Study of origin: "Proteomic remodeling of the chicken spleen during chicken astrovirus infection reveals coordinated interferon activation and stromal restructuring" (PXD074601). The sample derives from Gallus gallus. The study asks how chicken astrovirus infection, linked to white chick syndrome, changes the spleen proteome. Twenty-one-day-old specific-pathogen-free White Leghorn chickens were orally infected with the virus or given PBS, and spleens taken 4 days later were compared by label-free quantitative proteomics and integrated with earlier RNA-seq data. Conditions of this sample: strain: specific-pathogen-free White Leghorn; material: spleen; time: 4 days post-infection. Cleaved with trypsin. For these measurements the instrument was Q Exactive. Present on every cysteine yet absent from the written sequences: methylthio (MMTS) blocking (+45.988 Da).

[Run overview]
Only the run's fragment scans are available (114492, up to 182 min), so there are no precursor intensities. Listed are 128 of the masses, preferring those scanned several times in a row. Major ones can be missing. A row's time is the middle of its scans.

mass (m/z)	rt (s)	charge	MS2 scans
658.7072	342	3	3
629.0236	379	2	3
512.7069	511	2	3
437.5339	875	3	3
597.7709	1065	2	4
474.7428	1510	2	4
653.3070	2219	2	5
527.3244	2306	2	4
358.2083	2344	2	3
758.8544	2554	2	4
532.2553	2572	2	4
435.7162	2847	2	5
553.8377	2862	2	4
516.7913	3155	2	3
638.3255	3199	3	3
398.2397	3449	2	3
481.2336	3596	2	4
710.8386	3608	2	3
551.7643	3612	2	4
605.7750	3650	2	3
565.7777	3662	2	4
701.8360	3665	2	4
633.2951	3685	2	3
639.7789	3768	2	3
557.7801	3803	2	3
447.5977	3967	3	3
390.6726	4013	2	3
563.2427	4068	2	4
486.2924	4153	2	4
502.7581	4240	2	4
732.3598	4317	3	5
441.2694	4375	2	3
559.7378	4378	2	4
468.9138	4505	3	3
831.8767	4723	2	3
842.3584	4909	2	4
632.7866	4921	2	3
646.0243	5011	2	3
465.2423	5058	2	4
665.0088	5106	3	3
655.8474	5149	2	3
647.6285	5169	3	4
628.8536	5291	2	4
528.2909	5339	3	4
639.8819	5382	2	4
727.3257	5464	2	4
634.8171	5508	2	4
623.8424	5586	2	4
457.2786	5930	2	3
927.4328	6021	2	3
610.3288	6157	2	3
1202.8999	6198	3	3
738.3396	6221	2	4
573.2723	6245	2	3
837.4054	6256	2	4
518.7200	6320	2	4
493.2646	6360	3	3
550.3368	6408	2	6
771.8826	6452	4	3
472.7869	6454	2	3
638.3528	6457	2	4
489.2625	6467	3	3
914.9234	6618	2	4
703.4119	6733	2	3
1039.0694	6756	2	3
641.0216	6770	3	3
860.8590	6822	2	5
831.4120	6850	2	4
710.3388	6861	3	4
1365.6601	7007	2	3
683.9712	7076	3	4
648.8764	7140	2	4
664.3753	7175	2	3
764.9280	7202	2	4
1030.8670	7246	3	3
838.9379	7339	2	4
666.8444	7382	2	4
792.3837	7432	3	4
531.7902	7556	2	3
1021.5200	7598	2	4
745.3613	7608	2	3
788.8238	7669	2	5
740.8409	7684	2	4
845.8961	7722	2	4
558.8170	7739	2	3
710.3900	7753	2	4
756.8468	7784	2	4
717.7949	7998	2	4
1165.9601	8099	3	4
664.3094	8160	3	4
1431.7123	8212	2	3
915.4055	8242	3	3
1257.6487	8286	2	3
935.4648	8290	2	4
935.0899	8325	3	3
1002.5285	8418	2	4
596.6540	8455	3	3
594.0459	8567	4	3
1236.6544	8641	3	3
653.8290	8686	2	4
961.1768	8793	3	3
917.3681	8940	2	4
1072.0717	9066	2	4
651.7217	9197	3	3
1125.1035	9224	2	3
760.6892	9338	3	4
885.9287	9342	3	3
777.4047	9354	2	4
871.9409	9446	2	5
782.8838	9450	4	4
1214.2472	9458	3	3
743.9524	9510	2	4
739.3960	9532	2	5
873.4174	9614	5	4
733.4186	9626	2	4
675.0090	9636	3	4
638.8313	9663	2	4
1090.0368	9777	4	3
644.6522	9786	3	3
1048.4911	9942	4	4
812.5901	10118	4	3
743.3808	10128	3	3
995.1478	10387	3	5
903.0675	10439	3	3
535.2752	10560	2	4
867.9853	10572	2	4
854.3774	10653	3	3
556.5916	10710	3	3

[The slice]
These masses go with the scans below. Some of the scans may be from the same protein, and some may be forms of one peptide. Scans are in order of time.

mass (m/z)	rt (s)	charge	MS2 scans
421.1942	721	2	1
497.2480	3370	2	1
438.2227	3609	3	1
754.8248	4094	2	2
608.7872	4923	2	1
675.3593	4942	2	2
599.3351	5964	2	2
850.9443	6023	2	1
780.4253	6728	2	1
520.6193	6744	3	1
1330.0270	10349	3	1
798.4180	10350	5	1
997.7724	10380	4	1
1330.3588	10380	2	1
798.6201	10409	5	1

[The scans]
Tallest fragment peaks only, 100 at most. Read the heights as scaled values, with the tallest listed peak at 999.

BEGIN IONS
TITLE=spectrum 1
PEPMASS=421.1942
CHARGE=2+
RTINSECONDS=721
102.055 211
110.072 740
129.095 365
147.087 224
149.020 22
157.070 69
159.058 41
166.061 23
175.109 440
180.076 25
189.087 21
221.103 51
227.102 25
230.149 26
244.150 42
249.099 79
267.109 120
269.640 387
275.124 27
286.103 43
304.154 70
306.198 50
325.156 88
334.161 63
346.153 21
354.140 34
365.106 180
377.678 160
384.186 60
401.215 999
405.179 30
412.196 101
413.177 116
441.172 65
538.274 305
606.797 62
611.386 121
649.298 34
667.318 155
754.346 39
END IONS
Fragment assignments:
401.215 y3
538.274 y4
269.640 y4(2+)
667.318 y5
334.161 y5(2+)
754.346 y6
377.678 y6(2+)
441.172 b4
384.186 y3-NH3
325.156 y5-H2O(2+)
286.103 b3-H2O
413.177 a4
227.102 PE internal
249.099 EH-H2O internal
267.109 EH internal
354.140 SEH internal
102.055 immonium E
110.072 immonium H
Match: SSEHPER
Estimated confidence: secure, 99%
Other candidates: none in contention
Protein: Endoplasmic reticulum protein 27 (LOC107048995, A0A8V0YG28)

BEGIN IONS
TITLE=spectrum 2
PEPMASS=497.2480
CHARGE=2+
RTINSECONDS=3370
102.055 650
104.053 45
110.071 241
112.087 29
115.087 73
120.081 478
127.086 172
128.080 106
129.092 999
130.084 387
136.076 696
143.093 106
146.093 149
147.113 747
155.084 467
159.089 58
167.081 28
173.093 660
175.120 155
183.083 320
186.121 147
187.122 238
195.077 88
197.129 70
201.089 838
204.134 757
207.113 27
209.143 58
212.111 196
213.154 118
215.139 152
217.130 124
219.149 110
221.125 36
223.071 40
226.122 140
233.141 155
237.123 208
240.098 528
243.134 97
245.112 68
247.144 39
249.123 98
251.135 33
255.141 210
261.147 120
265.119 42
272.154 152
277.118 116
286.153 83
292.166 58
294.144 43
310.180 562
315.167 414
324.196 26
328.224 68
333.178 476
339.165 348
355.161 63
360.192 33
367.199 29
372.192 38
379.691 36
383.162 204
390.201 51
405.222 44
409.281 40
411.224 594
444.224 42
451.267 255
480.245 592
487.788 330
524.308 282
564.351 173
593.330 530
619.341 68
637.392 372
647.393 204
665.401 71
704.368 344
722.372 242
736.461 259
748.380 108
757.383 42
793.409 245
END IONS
Fragment assignments:
147.113 y1
204.134 y2
333.178 y3
480.245 y4
593.330 y5
722.372 y6
793.409 y7
201.089 b2
315.167 y3-H2O
704.368 y6-H2O
102.055 a1
173.093 a2
372.192 ELF-H2O internal
390.201 ELF internal
120.081 immonium F
Match: EAAELFEGK
Estimated confidence: secure, 99%
Other candidates: none in contention
Protein: Endoplasmic reticulum protein 27 (LOC107048995, A0A8V0YG28)

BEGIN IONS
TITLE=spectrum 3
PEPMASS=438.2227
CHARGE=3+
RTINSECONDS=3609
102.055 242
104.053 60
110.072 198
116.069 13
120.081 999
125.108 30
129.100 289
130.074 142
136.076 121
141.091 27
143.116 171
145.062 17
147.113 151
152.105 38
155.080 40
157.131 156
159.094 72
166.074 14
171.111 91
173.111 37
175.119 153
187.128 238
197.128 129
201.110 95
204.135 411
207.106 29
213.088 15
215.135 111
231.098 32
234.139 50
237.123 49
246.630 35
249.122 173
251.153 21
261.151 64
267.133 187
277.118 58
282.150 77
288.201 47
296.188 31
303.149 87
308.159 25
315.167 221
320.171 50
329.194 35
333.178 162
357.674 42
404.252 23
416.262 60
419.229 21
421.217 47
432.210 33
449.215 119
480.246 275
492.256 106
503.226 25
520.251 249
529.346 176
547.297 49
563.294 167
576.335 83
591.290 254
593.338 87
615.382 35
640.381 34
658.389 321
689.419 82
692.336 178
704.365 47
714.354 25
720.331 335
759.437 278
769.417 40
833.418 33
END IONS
Relative to scan 2, this peptide measures about 319.16 Da heavier. Recurring here: that scan's y1, y2, y3 and y4. Moved by the same mass: scan 2's b2 to 520.251 (b4 here).
Fragment assignments:
147.113 y1
204.135 y2
333.178 y3
480.246 y4
320.171 b2
449.215 b3
520.251 b4
591.290 b5
720.331 b6
833.418 b7
315.167 y3-H2O
704.365 y6-H2O
303.149 b2-NH3
503.226 b4-NH3
421.217 a3
492.256 a4
563.294 a5
692.336 a6
249.122 FE-CO internal
277.118 FE internal
102.055 immonium E
120.081 immonium F
136.076 immonium Y
Match: YREAAELFEGK
Estimated confidence: secure, 99%
Other candidates: none in contention
Protein: Endoplasmic reticulum protein 27 (LOC107048995, A0A8V0YG28)

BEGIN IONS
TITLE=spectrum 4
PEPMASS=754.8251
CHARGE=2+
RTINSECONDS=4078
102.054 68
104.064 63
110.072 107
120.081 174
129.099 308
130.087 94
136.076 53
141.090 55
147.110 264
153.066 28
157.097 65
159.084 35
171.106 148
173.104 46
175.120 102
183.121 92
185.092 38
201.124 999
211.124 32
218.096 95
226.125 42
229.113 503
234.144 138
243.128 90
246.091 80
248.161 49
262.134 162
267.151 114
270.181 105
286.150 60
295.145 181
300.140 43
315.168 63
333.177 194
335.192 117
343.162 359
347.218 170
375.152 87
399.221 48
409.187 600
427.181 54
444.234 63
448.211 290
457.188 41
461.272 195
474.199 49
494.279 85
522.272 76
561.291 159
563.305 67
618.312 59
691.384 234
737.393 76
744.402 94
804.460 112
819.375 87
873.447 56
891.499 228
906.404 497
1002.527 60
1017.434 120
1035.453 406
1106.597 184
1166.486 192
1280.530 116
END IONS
Fragment assignments:
333.177 y3
448.211 y4
561.291 y5
819.375 y7
906.404 y8
1035.453 y9
1166.486 y10
1280.530 y11
343.162 b3
474.199 b4
130.087 y1-NH3
1017.434 y9-H2O
201.124 a2
315.168 a3
102.054 immonium E
Match: DLNMESEEIDADK
Estimated confidence: secure, 99%
Other candidates: none in contention
Protein: Endoplasmic reticulum protein 27 (LOC107048995, A0A8V0YG28)

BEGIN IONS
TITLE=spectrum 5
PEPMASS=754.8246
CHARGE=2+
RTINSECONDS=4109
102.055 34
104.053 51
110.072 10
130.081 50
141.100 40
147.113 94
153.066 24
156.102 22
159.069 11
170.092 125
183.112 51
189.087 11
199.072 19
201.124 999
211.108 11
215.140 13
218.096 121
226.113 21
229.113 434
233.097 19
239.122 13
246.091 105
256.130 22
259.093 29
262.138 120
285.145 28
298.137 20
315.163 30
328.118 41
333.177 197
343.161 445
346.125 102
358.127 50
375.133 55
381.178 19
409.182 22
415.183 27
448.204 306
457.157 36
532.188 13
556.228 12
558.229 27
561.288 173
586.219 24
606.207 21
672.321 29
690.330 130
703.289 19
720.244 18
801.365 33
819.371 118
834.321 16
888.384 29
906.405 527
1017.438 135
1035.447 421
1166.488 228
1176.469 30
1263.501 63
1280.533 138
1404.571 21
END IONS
Same precursor as scan 4. Shared peaks include that scan's y3, y4, y5, y7, y8, y9, y10 and y11.
Fragment assignments:
147.113 y1
262.138 y2
333.177 y3
448.204 y4
561.288 y5
690.330 y6
819.371 y7
906.405 y8
1035.447 y9
1166.488 y10
1280.533 y11
343.161 b3
1176.469 b10
672.321 y6-H2O
801.365 y7-H2O
1017.438 y9-H2O
1263.501 y11-NH3
211.108 b2-H2O
586.219 b5-NH3
201.124 a2
315.163 a3
218.096 NM-CO internal
246.091 NM internal
259.093 EE internal
346.125 ESE internal
375.133 NME internal
415.183 IDAD internal
102.055 immonium E
104.053 immonium M
Match: DLNMESEEIDADK
Estimated confidence: secure, 99%
Other candidates: none in contention
Protein: Endoplasmic reticulum protein 27 (LOC107048995, A0A8V0YG28)

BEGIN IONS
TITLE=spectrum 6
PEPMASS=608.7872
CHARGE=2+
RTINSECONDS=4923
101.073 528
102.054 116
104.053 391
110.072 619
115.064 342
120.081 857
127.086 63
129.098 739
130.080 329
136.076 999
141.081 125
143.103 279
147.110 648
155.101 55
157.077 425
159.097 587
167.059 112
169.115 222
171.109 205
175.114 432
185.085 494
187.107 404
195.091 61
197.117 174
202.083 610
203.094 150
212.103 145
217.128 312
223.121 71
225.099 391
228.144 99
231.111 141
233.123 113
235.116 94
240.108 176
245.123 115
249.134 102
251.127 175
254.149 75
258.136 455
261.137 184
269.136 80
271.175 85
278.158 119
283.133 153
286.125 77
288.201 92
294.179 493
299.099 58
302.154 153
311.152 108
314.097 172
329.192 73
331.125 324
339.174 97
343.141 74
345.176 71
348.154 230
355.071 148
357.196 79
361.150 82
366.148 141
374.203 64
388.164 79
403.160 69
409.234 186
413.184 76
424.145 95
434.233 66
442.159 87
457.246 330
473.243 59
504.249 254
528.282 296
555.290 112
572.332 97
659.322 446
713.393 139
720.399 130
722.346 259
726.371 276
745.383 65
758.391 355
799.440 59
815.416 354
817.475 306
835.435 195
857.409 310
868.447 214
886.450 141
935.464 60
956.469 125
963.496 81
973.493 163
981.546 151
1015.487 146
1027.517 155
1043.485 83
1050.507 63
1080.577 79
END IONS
Fragment assignments:
294.179 y2
457.246 y3
528.282 y4
659.322 y5
758.391 y6
886.450 y7
1015.487 y8
202.083 b2
331.125 b3
314.097 b3-NH3
442.159 b4-NH3
302.154 VMA internal
366.148 MAY internal
102.054 immonium E
104.053 immonium M
120.081 immonium F
136.076 immonium Y
Match: SNEQVMAYFK
Estimated confidence: secure, 99%
Other candidates: none in contention
Protein: Endoplasmic reticulum protein 27 (LOC107048995, A0A8V0YG28)

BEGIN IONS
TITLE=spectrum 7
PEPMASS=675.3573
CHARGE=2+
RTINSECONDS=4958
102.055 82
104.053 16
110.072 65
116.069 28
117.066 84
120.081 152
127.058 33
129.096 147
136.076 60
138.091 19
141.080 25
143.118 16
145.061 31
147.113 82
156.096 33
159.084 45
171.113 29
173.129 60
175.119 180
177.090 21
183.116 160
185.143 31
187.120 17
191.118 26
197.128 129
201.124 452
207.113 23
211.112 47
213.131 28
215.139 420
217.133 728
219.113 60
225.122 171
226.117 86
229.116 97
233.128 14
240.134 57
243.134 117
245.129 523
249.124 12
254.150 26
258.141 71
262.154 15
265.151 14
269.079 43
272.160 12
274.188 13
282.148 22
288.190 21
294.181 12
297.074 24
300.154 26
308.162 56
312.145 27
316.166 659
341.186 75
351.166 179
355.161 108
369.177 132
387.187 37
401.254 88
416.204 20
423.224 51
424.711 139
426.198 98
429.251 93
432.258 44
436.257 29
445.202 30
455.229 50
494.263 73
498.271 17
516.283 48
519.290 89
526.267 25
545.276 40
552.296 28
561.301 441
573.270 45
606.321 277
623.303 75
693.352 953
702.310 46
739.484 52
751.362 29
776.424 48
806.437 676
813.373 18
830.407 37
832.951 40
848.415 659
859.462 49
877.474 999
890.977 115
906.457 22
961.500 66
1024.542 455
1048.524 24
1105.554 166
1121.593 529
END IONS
Fragment assignments:
175.119 y1
274.188 y2
432.258 y4
519.290 y5
606.321 y6
693.352 y7
806.437 y8
877.474 y9
1024.542 y10
1121.593 y11
561.301 y11(2+)
229.116 b2
859.462 y9-H2O
552.296 y11-H2O(2+)
308.162 b3-H2O
455.229 b4-H2O
526.267 b5-H2O
102.055 a1
201.124 a2
143.118 AV-CO internal
171.113 AV internal
191.118 FA-CO internal
197.128 VP internal
217.133 PF-CO internal
219.113 FA internal
245.129 PF internal
254.150 ALS-H2O internal
272.160 ALS internal
316.166 PFA internal
429.251 PFAL internal
516.283 PFALS internal
120.081 immonium F
Match: EVPFALSSSSAVR
Estimated confidence: secure, 99%
Other candidates: none in contention
Protein: Endoplasmic reticulum protein 27 (LOC107048995, A0A8V0YG28)

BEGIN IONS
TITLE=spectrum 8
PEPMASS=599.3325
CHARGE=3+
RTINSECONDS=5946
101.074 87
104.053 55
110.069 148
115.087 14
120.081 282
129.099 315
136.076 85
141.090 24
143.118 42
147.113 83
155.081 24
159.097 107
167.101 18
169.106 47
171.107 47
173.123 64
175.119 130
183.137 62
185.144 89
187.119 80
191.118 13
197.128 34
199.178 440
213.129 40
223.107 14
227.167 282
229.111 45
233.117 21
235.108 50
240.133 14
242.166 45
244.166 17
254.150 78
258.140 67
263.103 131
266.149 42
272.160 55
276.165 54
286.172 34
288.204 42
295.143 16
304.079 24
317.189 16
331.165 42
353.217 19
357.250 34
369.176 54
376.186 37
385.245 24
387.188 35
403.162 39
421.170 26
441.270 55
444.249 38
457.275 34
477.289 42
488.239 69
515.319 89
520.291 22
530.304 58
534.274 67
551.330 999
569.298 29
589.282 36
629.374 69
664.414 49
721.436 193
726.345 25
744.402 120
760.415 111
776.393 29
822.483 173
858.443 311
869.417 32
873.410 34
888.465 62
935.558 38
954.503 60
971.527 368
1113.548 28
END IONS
Fragment assignments:
147.113 y1
488.239 y4
589.282 y5
295.143 y5(2+)
726.345 y6
873.410 y7
457.275 b4
760.415 b14(2+)
258.140 y2-H2O
110.069 immonium H
120.081 immonium F
Match: KSQLPALAIFHTPDEK at M+1
Estimated confidence: uncertain, 40%
Other candidates: none in contention
Protein: Endoplasmic reticulum protein 27 (LOC107048995, A0A8V0YG28), if the peptide is right

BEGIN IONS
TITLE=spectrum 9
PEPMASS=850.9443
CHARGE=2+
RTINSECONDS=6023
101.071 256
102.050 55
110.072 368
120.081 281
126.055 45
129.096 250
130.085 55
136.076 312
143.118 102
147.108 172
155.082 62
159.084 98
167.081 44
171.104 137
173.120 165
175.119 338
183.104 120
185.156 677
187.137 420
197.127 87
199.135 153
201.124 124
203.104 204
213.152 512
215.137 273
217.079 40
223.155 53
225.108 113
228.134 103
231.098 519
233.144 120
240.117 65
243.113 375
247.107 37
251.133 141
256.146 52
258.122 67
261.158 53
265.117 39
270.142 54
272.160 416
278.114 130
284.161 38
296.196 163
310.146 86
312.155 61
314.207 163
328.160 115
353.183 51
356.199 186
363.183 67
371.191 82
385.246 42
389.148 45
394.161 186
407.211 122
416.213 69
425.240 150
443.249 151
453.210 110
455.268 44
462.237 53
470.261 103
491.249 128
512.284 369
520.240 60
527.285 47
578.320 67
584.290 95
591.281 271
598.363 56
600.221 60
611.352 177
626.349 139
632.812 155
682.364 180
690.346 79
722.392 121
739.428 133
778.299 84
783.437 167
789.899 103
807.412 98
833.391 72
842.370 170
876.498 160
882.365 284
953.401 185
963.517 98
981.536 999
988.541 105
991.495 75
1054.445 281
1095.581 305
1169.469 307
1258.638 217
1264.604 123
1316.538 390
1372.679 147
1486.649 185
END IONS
Fragment assignments:
243.113 y2
356.199 y3
455.268 y4
512.284 y5
611.352 y6
783.437 y8
981.536 y10
1095.581 y11
1258.638 y12
314.207 b3
443.249 b4
963.517 y10-H2O
296.196 b3-H2O
425.240 b4-H2O
789.899 b15-NH3(2+)
228.134 AVG internal
272.160 TAV internal
371.191 PTTA internal
394.161 TEY internal
470.261 PTTAV internal
527.285 PTTAVG internal
110.072 immonium H
136.076 immonium Y
Match: LVTEYNPTTAVGVLHS
Estimated confidence: secure, 99%
Other candidates: none in contention
Protein: Endoplasmic reticulum protein 27 (LOC107048995, A0A8V0YG28)

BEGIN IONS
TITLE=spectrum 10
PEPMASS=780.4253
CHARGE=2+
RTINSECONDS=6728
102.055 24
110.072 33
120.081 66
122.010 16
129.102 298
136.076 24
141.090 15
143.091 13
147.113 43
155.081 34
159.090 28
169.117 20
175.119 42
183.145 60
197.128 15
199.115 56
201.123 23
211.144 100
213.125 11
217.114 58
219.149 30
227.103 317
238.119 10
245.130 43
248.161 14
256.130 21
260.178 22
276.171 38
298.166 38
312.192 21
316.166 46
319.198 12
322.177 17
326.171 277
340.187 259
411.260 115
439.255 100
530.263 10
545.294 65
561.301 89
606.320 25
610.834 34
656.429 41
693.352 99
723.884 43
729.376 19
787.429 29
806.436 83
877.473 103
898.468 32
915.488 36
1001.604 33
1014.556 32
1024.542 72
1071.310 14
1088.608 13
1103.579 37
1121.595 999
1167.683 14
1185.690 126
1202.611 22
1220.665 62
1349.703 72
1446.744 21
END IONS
Relative to scan 7, the neutral mass is about 210.14 Da heavier. Recurring here: scan 7's y1, y6, y7, y8, y9, y10, y11 and y11(2+). Moved by the same mass: scan 7's b2 to 439.255 (b4 here).
Fragment assignments:
175.119 y1
606.320 y6
693.352 y7
806.436 y8
877.473 y9
1024.542 y10
1121.595 y11
561.301 y11(2+)
1220.665 y12
610.834 y12(2+)
1349.703 y13
723.884 y14(2+)
211.144 b2
340.187 b3
439.255 b4
1103.579 y11-H2O
322.177 b3-H2O
312.192 a3
411.260 a4
197.128 VP internal
201.123 LS internal
227.103 PE internal
245.130 PF internal
316.166 PFA internal
326.171 PEV internal
102.055 immonium E
120.081 immonium F
Match: IPEVPFALSSSSAVR
Estimated confidence: secure, 99%
Other candidates: none in contention
Protein: Endoplasmic reticulum protein 27 (LOC107048995, A0A8V0YG28)

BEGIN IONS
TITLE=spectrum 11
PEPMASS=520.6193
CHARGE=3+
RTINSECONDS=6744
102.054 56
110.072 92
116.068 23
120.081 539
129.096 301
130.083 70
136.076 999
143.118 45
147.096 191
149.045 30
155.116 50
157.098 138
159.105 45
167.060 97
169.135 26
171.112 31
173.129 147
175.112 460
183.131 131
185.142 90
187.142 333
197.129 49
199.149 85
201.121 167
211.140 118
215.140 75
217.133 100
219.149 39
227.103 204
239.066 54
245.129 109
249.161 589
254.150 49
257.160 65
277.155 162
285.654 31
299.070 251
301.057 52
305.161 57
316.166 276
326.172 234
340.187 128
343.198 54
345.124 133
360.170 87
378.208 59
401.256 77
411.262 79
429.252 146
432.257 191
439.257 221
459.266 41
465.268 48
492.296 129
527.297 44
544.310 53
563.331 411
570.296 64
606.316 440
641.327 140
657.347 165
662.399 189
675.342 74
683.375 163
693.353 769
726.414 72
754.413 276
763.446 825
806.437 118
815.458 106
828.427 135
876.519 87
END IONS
The same neutral mass as scan 10, in a different charge state and at about the same time. Shared peaks include scan 10's b3, b4, y6, y7 and y8.
Fragment assignments:
432.257 y4
606.316 y6
693.353 y7
806.437 y8
340.187 b3
439.257 b4
683.375 b6
754.413 b7
257.160 y2-NH3
675.342 y7-H2O
411.262 a4
726.414 a7
316.166 PFA internal
326.172 PEV internal
429.252 PFAL internal
570.296 PEVPF internal
641.327 PEVPFA internal
102.054 immonium E
120.081 immonium F
Match: IPEVPFALSSSSAVR
Estimated confidence: secure, 99%
Other candidates: none in contention
Protein: Endoplasmic reticulum protein 27 (LOC107048995, A0A8V0YG28)
Probably co-isolated: YLTVAAVFR, charge 2, m/z 520.30; its peaks: b2 277.155, y4 492.296, y5 563.331, y6 662.399, y7 763.446

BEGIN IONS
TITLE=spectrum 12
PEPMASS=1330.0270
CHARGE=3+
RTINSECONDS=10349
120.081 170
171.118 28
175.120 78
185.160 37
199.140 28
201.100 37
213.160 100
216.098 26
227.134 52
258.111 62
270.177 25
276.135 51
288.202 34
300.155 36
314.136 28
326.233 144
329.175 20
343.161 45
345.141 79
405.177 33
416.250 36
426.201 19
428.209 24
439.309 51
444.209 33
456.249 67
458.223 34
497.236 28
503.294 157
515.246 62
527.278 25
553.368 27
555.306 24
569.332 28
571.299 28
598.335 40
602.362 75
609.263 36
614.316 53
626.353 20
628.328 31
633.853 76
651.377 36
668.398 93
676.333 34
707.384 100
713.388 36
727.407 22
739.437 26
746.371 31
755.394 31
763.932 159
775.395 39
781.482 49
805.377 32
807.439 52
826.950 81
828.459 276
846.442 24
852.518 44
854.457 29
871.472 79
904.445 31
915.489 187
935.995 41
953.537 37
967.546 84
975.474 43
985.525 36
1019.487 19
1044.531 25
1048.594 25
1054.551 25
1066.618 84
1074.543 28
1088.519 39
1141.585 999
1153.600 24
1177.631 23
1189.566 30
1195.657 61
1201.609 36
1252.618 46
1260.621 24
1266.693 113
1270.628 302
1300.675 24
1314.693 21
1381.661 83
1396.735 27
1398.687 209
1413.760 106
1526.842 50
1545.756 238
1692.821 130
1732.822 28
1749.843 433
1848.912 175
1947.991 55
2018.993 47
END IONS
Fragment assignments:
175.120 y1
288.202 y2
503.294 y4
602.362 y5
828.459 y7
915.489 y8
1044.531 y9
1141.585 y10
571.299 y10(2+)
1270.628 y11
1398.687 y12
1545.756 y13
1692.821 y14
1749.843 y15
1848.912 y16
1947.991 y17
213.160 b2
553.368 b5
668.398 b6
781.482 b7
852.518 b8
967.546 b9
1066.618 b10
1195.657 b11
1266.693 b12
1413.760 b13
1526.842 b14
713.388 y6-H2O
1252.618 y11-H2O
1381.661 y12-NH3
1732.822 y15-NH3
651.377 b6-NH3
1048.594 b10-H2O
1396.735 b13-NH3
216.098 SQ internal
276.135 FQ internal
300.155 DIA internal
314.136 PES internal
343.161 LND internal
345.141 SGAE internal
405.177 FQE internal
444.209 EVSQ internal
456.249 LLND internal
120.081 immonium F
Match: LVLLNDIADVEAFISGAEVAVVGFFQEPESPEVSQLR
Estimated confidence: secure, 99%
Other candidates: none in contention
Protein: Endoplasmic reticulum protein 27 (LOC107048995, A0A8V0YG28)

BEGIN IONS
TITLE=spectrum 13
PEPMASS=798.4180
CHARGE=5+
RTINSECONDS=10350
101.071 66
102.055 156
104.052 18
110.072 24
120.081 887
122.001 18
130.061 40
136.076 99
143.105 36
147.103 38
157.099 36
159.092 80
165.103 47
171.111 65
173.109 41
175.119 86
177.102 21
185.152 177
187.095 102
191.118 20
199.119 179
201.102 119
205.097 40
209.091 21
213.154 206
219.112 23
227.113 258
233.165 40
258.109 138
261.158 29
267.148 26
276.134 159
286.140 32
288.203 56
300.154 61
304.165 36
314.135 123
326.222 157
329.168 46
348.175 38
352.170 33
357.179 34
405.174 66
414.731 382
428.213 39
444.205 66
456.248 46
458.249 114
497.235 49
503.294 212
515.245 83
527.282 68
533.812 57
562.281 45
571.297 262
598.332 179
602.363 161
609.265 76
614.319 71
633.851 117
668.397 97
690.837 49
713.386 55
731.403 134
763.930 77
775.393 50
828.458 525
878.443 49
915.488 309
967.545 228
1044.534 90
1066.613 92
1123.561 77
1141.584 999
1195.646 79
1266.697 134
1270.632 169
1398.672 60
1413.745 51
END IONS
The same neutral mass as scan 12, at another charge and at about the same time. Shared peaks include that scan's y5, y7, y8, y9, y10, y10(2+), y11 and y12.
Fragment assignments:
175.119 y1
288.203 y2
503.294 y4
602.363 y5
731.403 y6
828.458 y7
414.731 y7(2+)
915.488 y8
458.249 y8(2+)
1044.534 y9
1141.584 y10
571.297 y10(2+)
1270.632 y11
1398.672 y12
668.397 b6
967.545 b9
1066.613 b10
1195.646 b11
1266.697 b12
713.386 y6-H2O
1123.561 y10-H2O
690.837 y12-H2O(2+)
171.111 VA internal
177.102 GF-CO internal
191.118 AF-CO internal
205.097 GF internal
219.112 AF internal
233.165 FI-CO internal
258.109 QE internal
261.158 FI internal
276.134 FQ internal
286.140 ADV internal
300.154 DIA internal
304.165 VGF internal
314.135 PES internal
357.179 GAEV internal
405.174 FQE internal
444.205 EVSQ internal
456.248 LLND internal
101.071 immonium Q
102.055 immonium E
120.081 immonium F
Match: LVLLNDIADVEAFISGAEVAVVGFFQEPESPEVSQLR
Estimated confidence: probable, 90%
Other candidates: none in contention
Protein: Endoplasmic reticulum protein 27 (LOC107048995, A0A8V0YG28)

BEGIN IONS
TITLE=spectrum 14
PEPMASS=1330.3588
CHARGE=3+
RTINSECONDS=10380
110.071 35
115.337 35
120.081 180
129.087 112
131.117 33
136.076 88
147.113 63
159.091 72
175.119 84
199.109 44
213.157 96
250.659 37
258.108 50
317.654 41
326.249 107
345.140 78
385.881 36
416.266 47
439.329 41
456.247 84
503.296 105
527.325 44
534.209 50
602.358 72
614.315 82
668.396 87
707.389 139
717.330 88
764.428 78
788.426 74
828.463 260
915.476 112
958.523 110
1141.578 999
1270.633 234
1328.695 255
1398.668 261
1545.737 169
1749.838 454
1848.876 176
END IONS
Fragment assignments:
175.119 y1
416.266 y3
503.296 y4
602.358 y5
828.463 y7
915.476 y8
1141.578 y10
1270.633 y11
1398.668 y12
1545.737 y13
1749.838 y15
1848.876 y16
213.157 b2
326.249 b3
439.329 b4
668.396 b6
258.108 QE internal
345.140 SGAE internal
456.247 LLND internal
120.081 immonium F
Match: LVLLNDIADVEAFISGAEVAVVGFFQEPESPEVSQLR at M+1
Estimated confidence: probable, 90%
Other candidates: none in contention
Protein: Endoplasmic reticulum protein 27 (LOC107048995, A0A8V0YG28)

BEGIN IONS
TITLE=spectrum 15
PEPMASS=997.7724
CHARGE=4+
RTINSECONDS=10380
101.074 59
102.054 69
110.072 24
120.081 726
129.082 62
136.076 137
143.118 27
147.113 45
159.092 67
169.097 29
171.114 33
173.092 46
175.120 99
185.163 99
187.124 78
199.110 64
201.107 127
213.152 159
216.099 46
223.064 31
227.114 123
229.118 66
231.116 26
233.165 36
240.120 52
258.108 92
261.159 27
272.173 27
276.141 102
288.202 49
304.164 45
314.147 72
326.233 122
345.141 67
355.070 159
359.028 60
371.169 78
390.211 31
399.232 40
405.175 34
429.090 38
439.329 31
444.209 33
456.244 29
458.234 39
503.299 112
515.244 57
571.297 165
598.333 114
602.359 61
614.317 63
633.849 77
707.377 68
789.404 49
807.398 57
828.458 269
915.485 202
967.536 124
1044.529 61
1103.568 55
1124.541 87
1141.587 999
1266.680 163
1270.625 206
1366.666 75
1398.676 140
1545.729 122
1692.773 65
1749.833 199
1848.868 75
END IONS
Same neutral mass as scan 12, at another charge. The peaks in common include scan 12's y8, y9, y10, y10(2+), y11, y12, y13 and y15.
Fragment assignments:
175.120 y1
288.202 y2
503.299 y4
602.359 y5
828.458 y7
915.485 y8
1044.529 y9
1141.587 y10
571.297 y10(2+)
1270.625 y11
1398.676 y12
1545.729 y13
1749.833 y15
439.329 b4
967.536 b9
1266.680 b12
399.232 y3-NH3
1124.541 y10-NH3
185.163 a2
143.118 VA-CO internal
171.114 VA internal
216.099 SQ internal
229.118 DI internal
233.165 FI-CO internal
258.108 QE internal
261.159 FI internal
304.164 VGF internal
345.141 SGAE internal
405.175 FQE internal
444.209 EVSQ internal
456.244 LLND internal
102.054 immonium E
120.081 immonium F
Match: LVLLNDIADVEAFISGAEVAVVGFFQEPESPEVSQLR
Estimated confidence: probable, 90%
Other candidates: none in contention
Protein: Endoplasmic reticulum protein 27 (LOC107048995, A0A8V0YG28)

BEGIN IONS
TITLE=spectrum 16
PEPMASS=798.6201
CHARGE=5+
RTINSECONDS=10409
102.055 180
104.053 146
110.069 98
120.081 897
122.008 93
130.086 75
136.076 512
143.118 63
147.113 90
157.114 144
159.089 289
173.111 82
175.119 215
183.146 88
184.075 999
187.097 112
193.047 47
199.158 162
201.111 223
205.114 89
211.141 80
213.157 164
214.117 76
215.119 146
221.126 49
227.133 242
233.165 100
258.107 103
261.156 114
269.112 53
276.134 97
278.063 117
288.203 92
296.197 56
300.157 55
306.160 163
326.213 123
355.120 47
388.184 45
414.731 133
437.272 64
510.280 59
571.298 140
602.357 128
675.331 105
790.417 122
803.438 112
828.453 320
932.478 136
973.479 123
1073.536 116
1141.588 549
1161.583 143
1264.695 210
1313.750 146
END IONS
Fragment assignments:
175.119 y1
288.203 y2
602.357 y5
828.453 y7
414.731 y7(2+)
1141.588 y10
571.298 y10(2+)
213.157 b2
258.107 GAE internal
300.157 DIA internal
102.055 immonium E
120.081 immonium F
Match: LVLLNDIADVEAFISGAEVAVVGFFQEPESPEVSQLR at M+1
Estimated confidence: uncertain, 55%
Other candidates: none in contention
Protein: Endoplasmic reticulum protein 27 (LOC107048995, A0A8V0YG28), if the peptide is right

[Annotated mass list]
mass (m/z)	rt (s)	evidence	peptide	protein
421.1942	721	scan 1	SSEHPER	Endoplasmic reticulum protein 27 (A0A8V0YG28)
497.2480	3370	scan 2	EAAELFEGK	Endoplasmic reticulum protein 27 (A0A8V0YG28)
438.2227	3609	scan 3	YREAAELFEGK	Endoplasmic reticulum protein 27 (A0A8V0YG28)
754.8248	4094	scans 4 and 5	DLNMESEEIDADK	Endoplasmic reticulum protein 27 (A0A8V0YG28)
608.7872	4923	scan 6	SNEQVMAYFK	Endoplasmic reticulum protein 27 (A0A8V0YG28)
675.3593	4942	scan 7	EVPFALSSSSAVR	Endoplasmic reticulum protein 27 (A0A8V0YG28)
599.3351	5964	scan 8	KSQLPALAIFHTPDEK at M+1 (only a guess)	Endoplasmic reticulum protein 27 (A0A8V0YG28), if the peptide is right
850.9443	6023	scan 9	LVTEYNPTTAVGVLHS	Endoplasmic reticulum protein 27 (A0A8V0YG28)
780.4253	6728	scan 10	IPEVPFALSSSSAVR	Endoplasmic reticulum protein 27 (A0A8V0YG28)
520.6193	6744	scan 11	IPEVPFALSSSSAVR	Endoplasmic reticulum protein 27 (A0A8V0YG28)
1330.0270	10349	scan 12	LVLLNDIADVEAFISGAEVAVVGFFQEPESPEVSQLR	Endoplasmic reticulum protein 27 (A0A8V0YG28)
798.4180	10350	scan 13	LVLLNDIADVEAFISGAEVAVVGFFQEPESPEVSQLR	Endoplasmic reticulum protein 27 (A0A8V0YG28)
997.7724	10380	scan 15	LVLLNDIADVEAFISGAEVAVVGFFQEPESPEVSQLR	Endoplasmic reticulum protein 27 (A0A8V0YG28)
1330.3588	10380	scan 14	LVLLNDIADVEAFISGAEVAVVGFFQEPESPEVSQLR at M+1	Endoplasmic reticulum protein 27 (A0A8V0YG28)
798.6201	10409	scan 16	LVLLNDIADVEAFISGAEVAVVGFFQEPESPEVSQLR at M+1 (uncertain)	Endoplasmic reticulum protein 27 (A0A8V0YG28), if the peptide is right

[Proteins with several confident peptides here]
- Scans 1, 2, 3, 4, 5, 6, 7, 9, 10, 11, 12, 13, 14 and 15: 9 peptides of Endoplasmic reticulum protein 27 (LOC107048995, A0A8V0YG28). These scans cover residues 49-85, 91-105, 127-139, 151-166, 180-186, 190-200 and 212-221 of its 280 residues. Scans 8 and 16 may belong here too.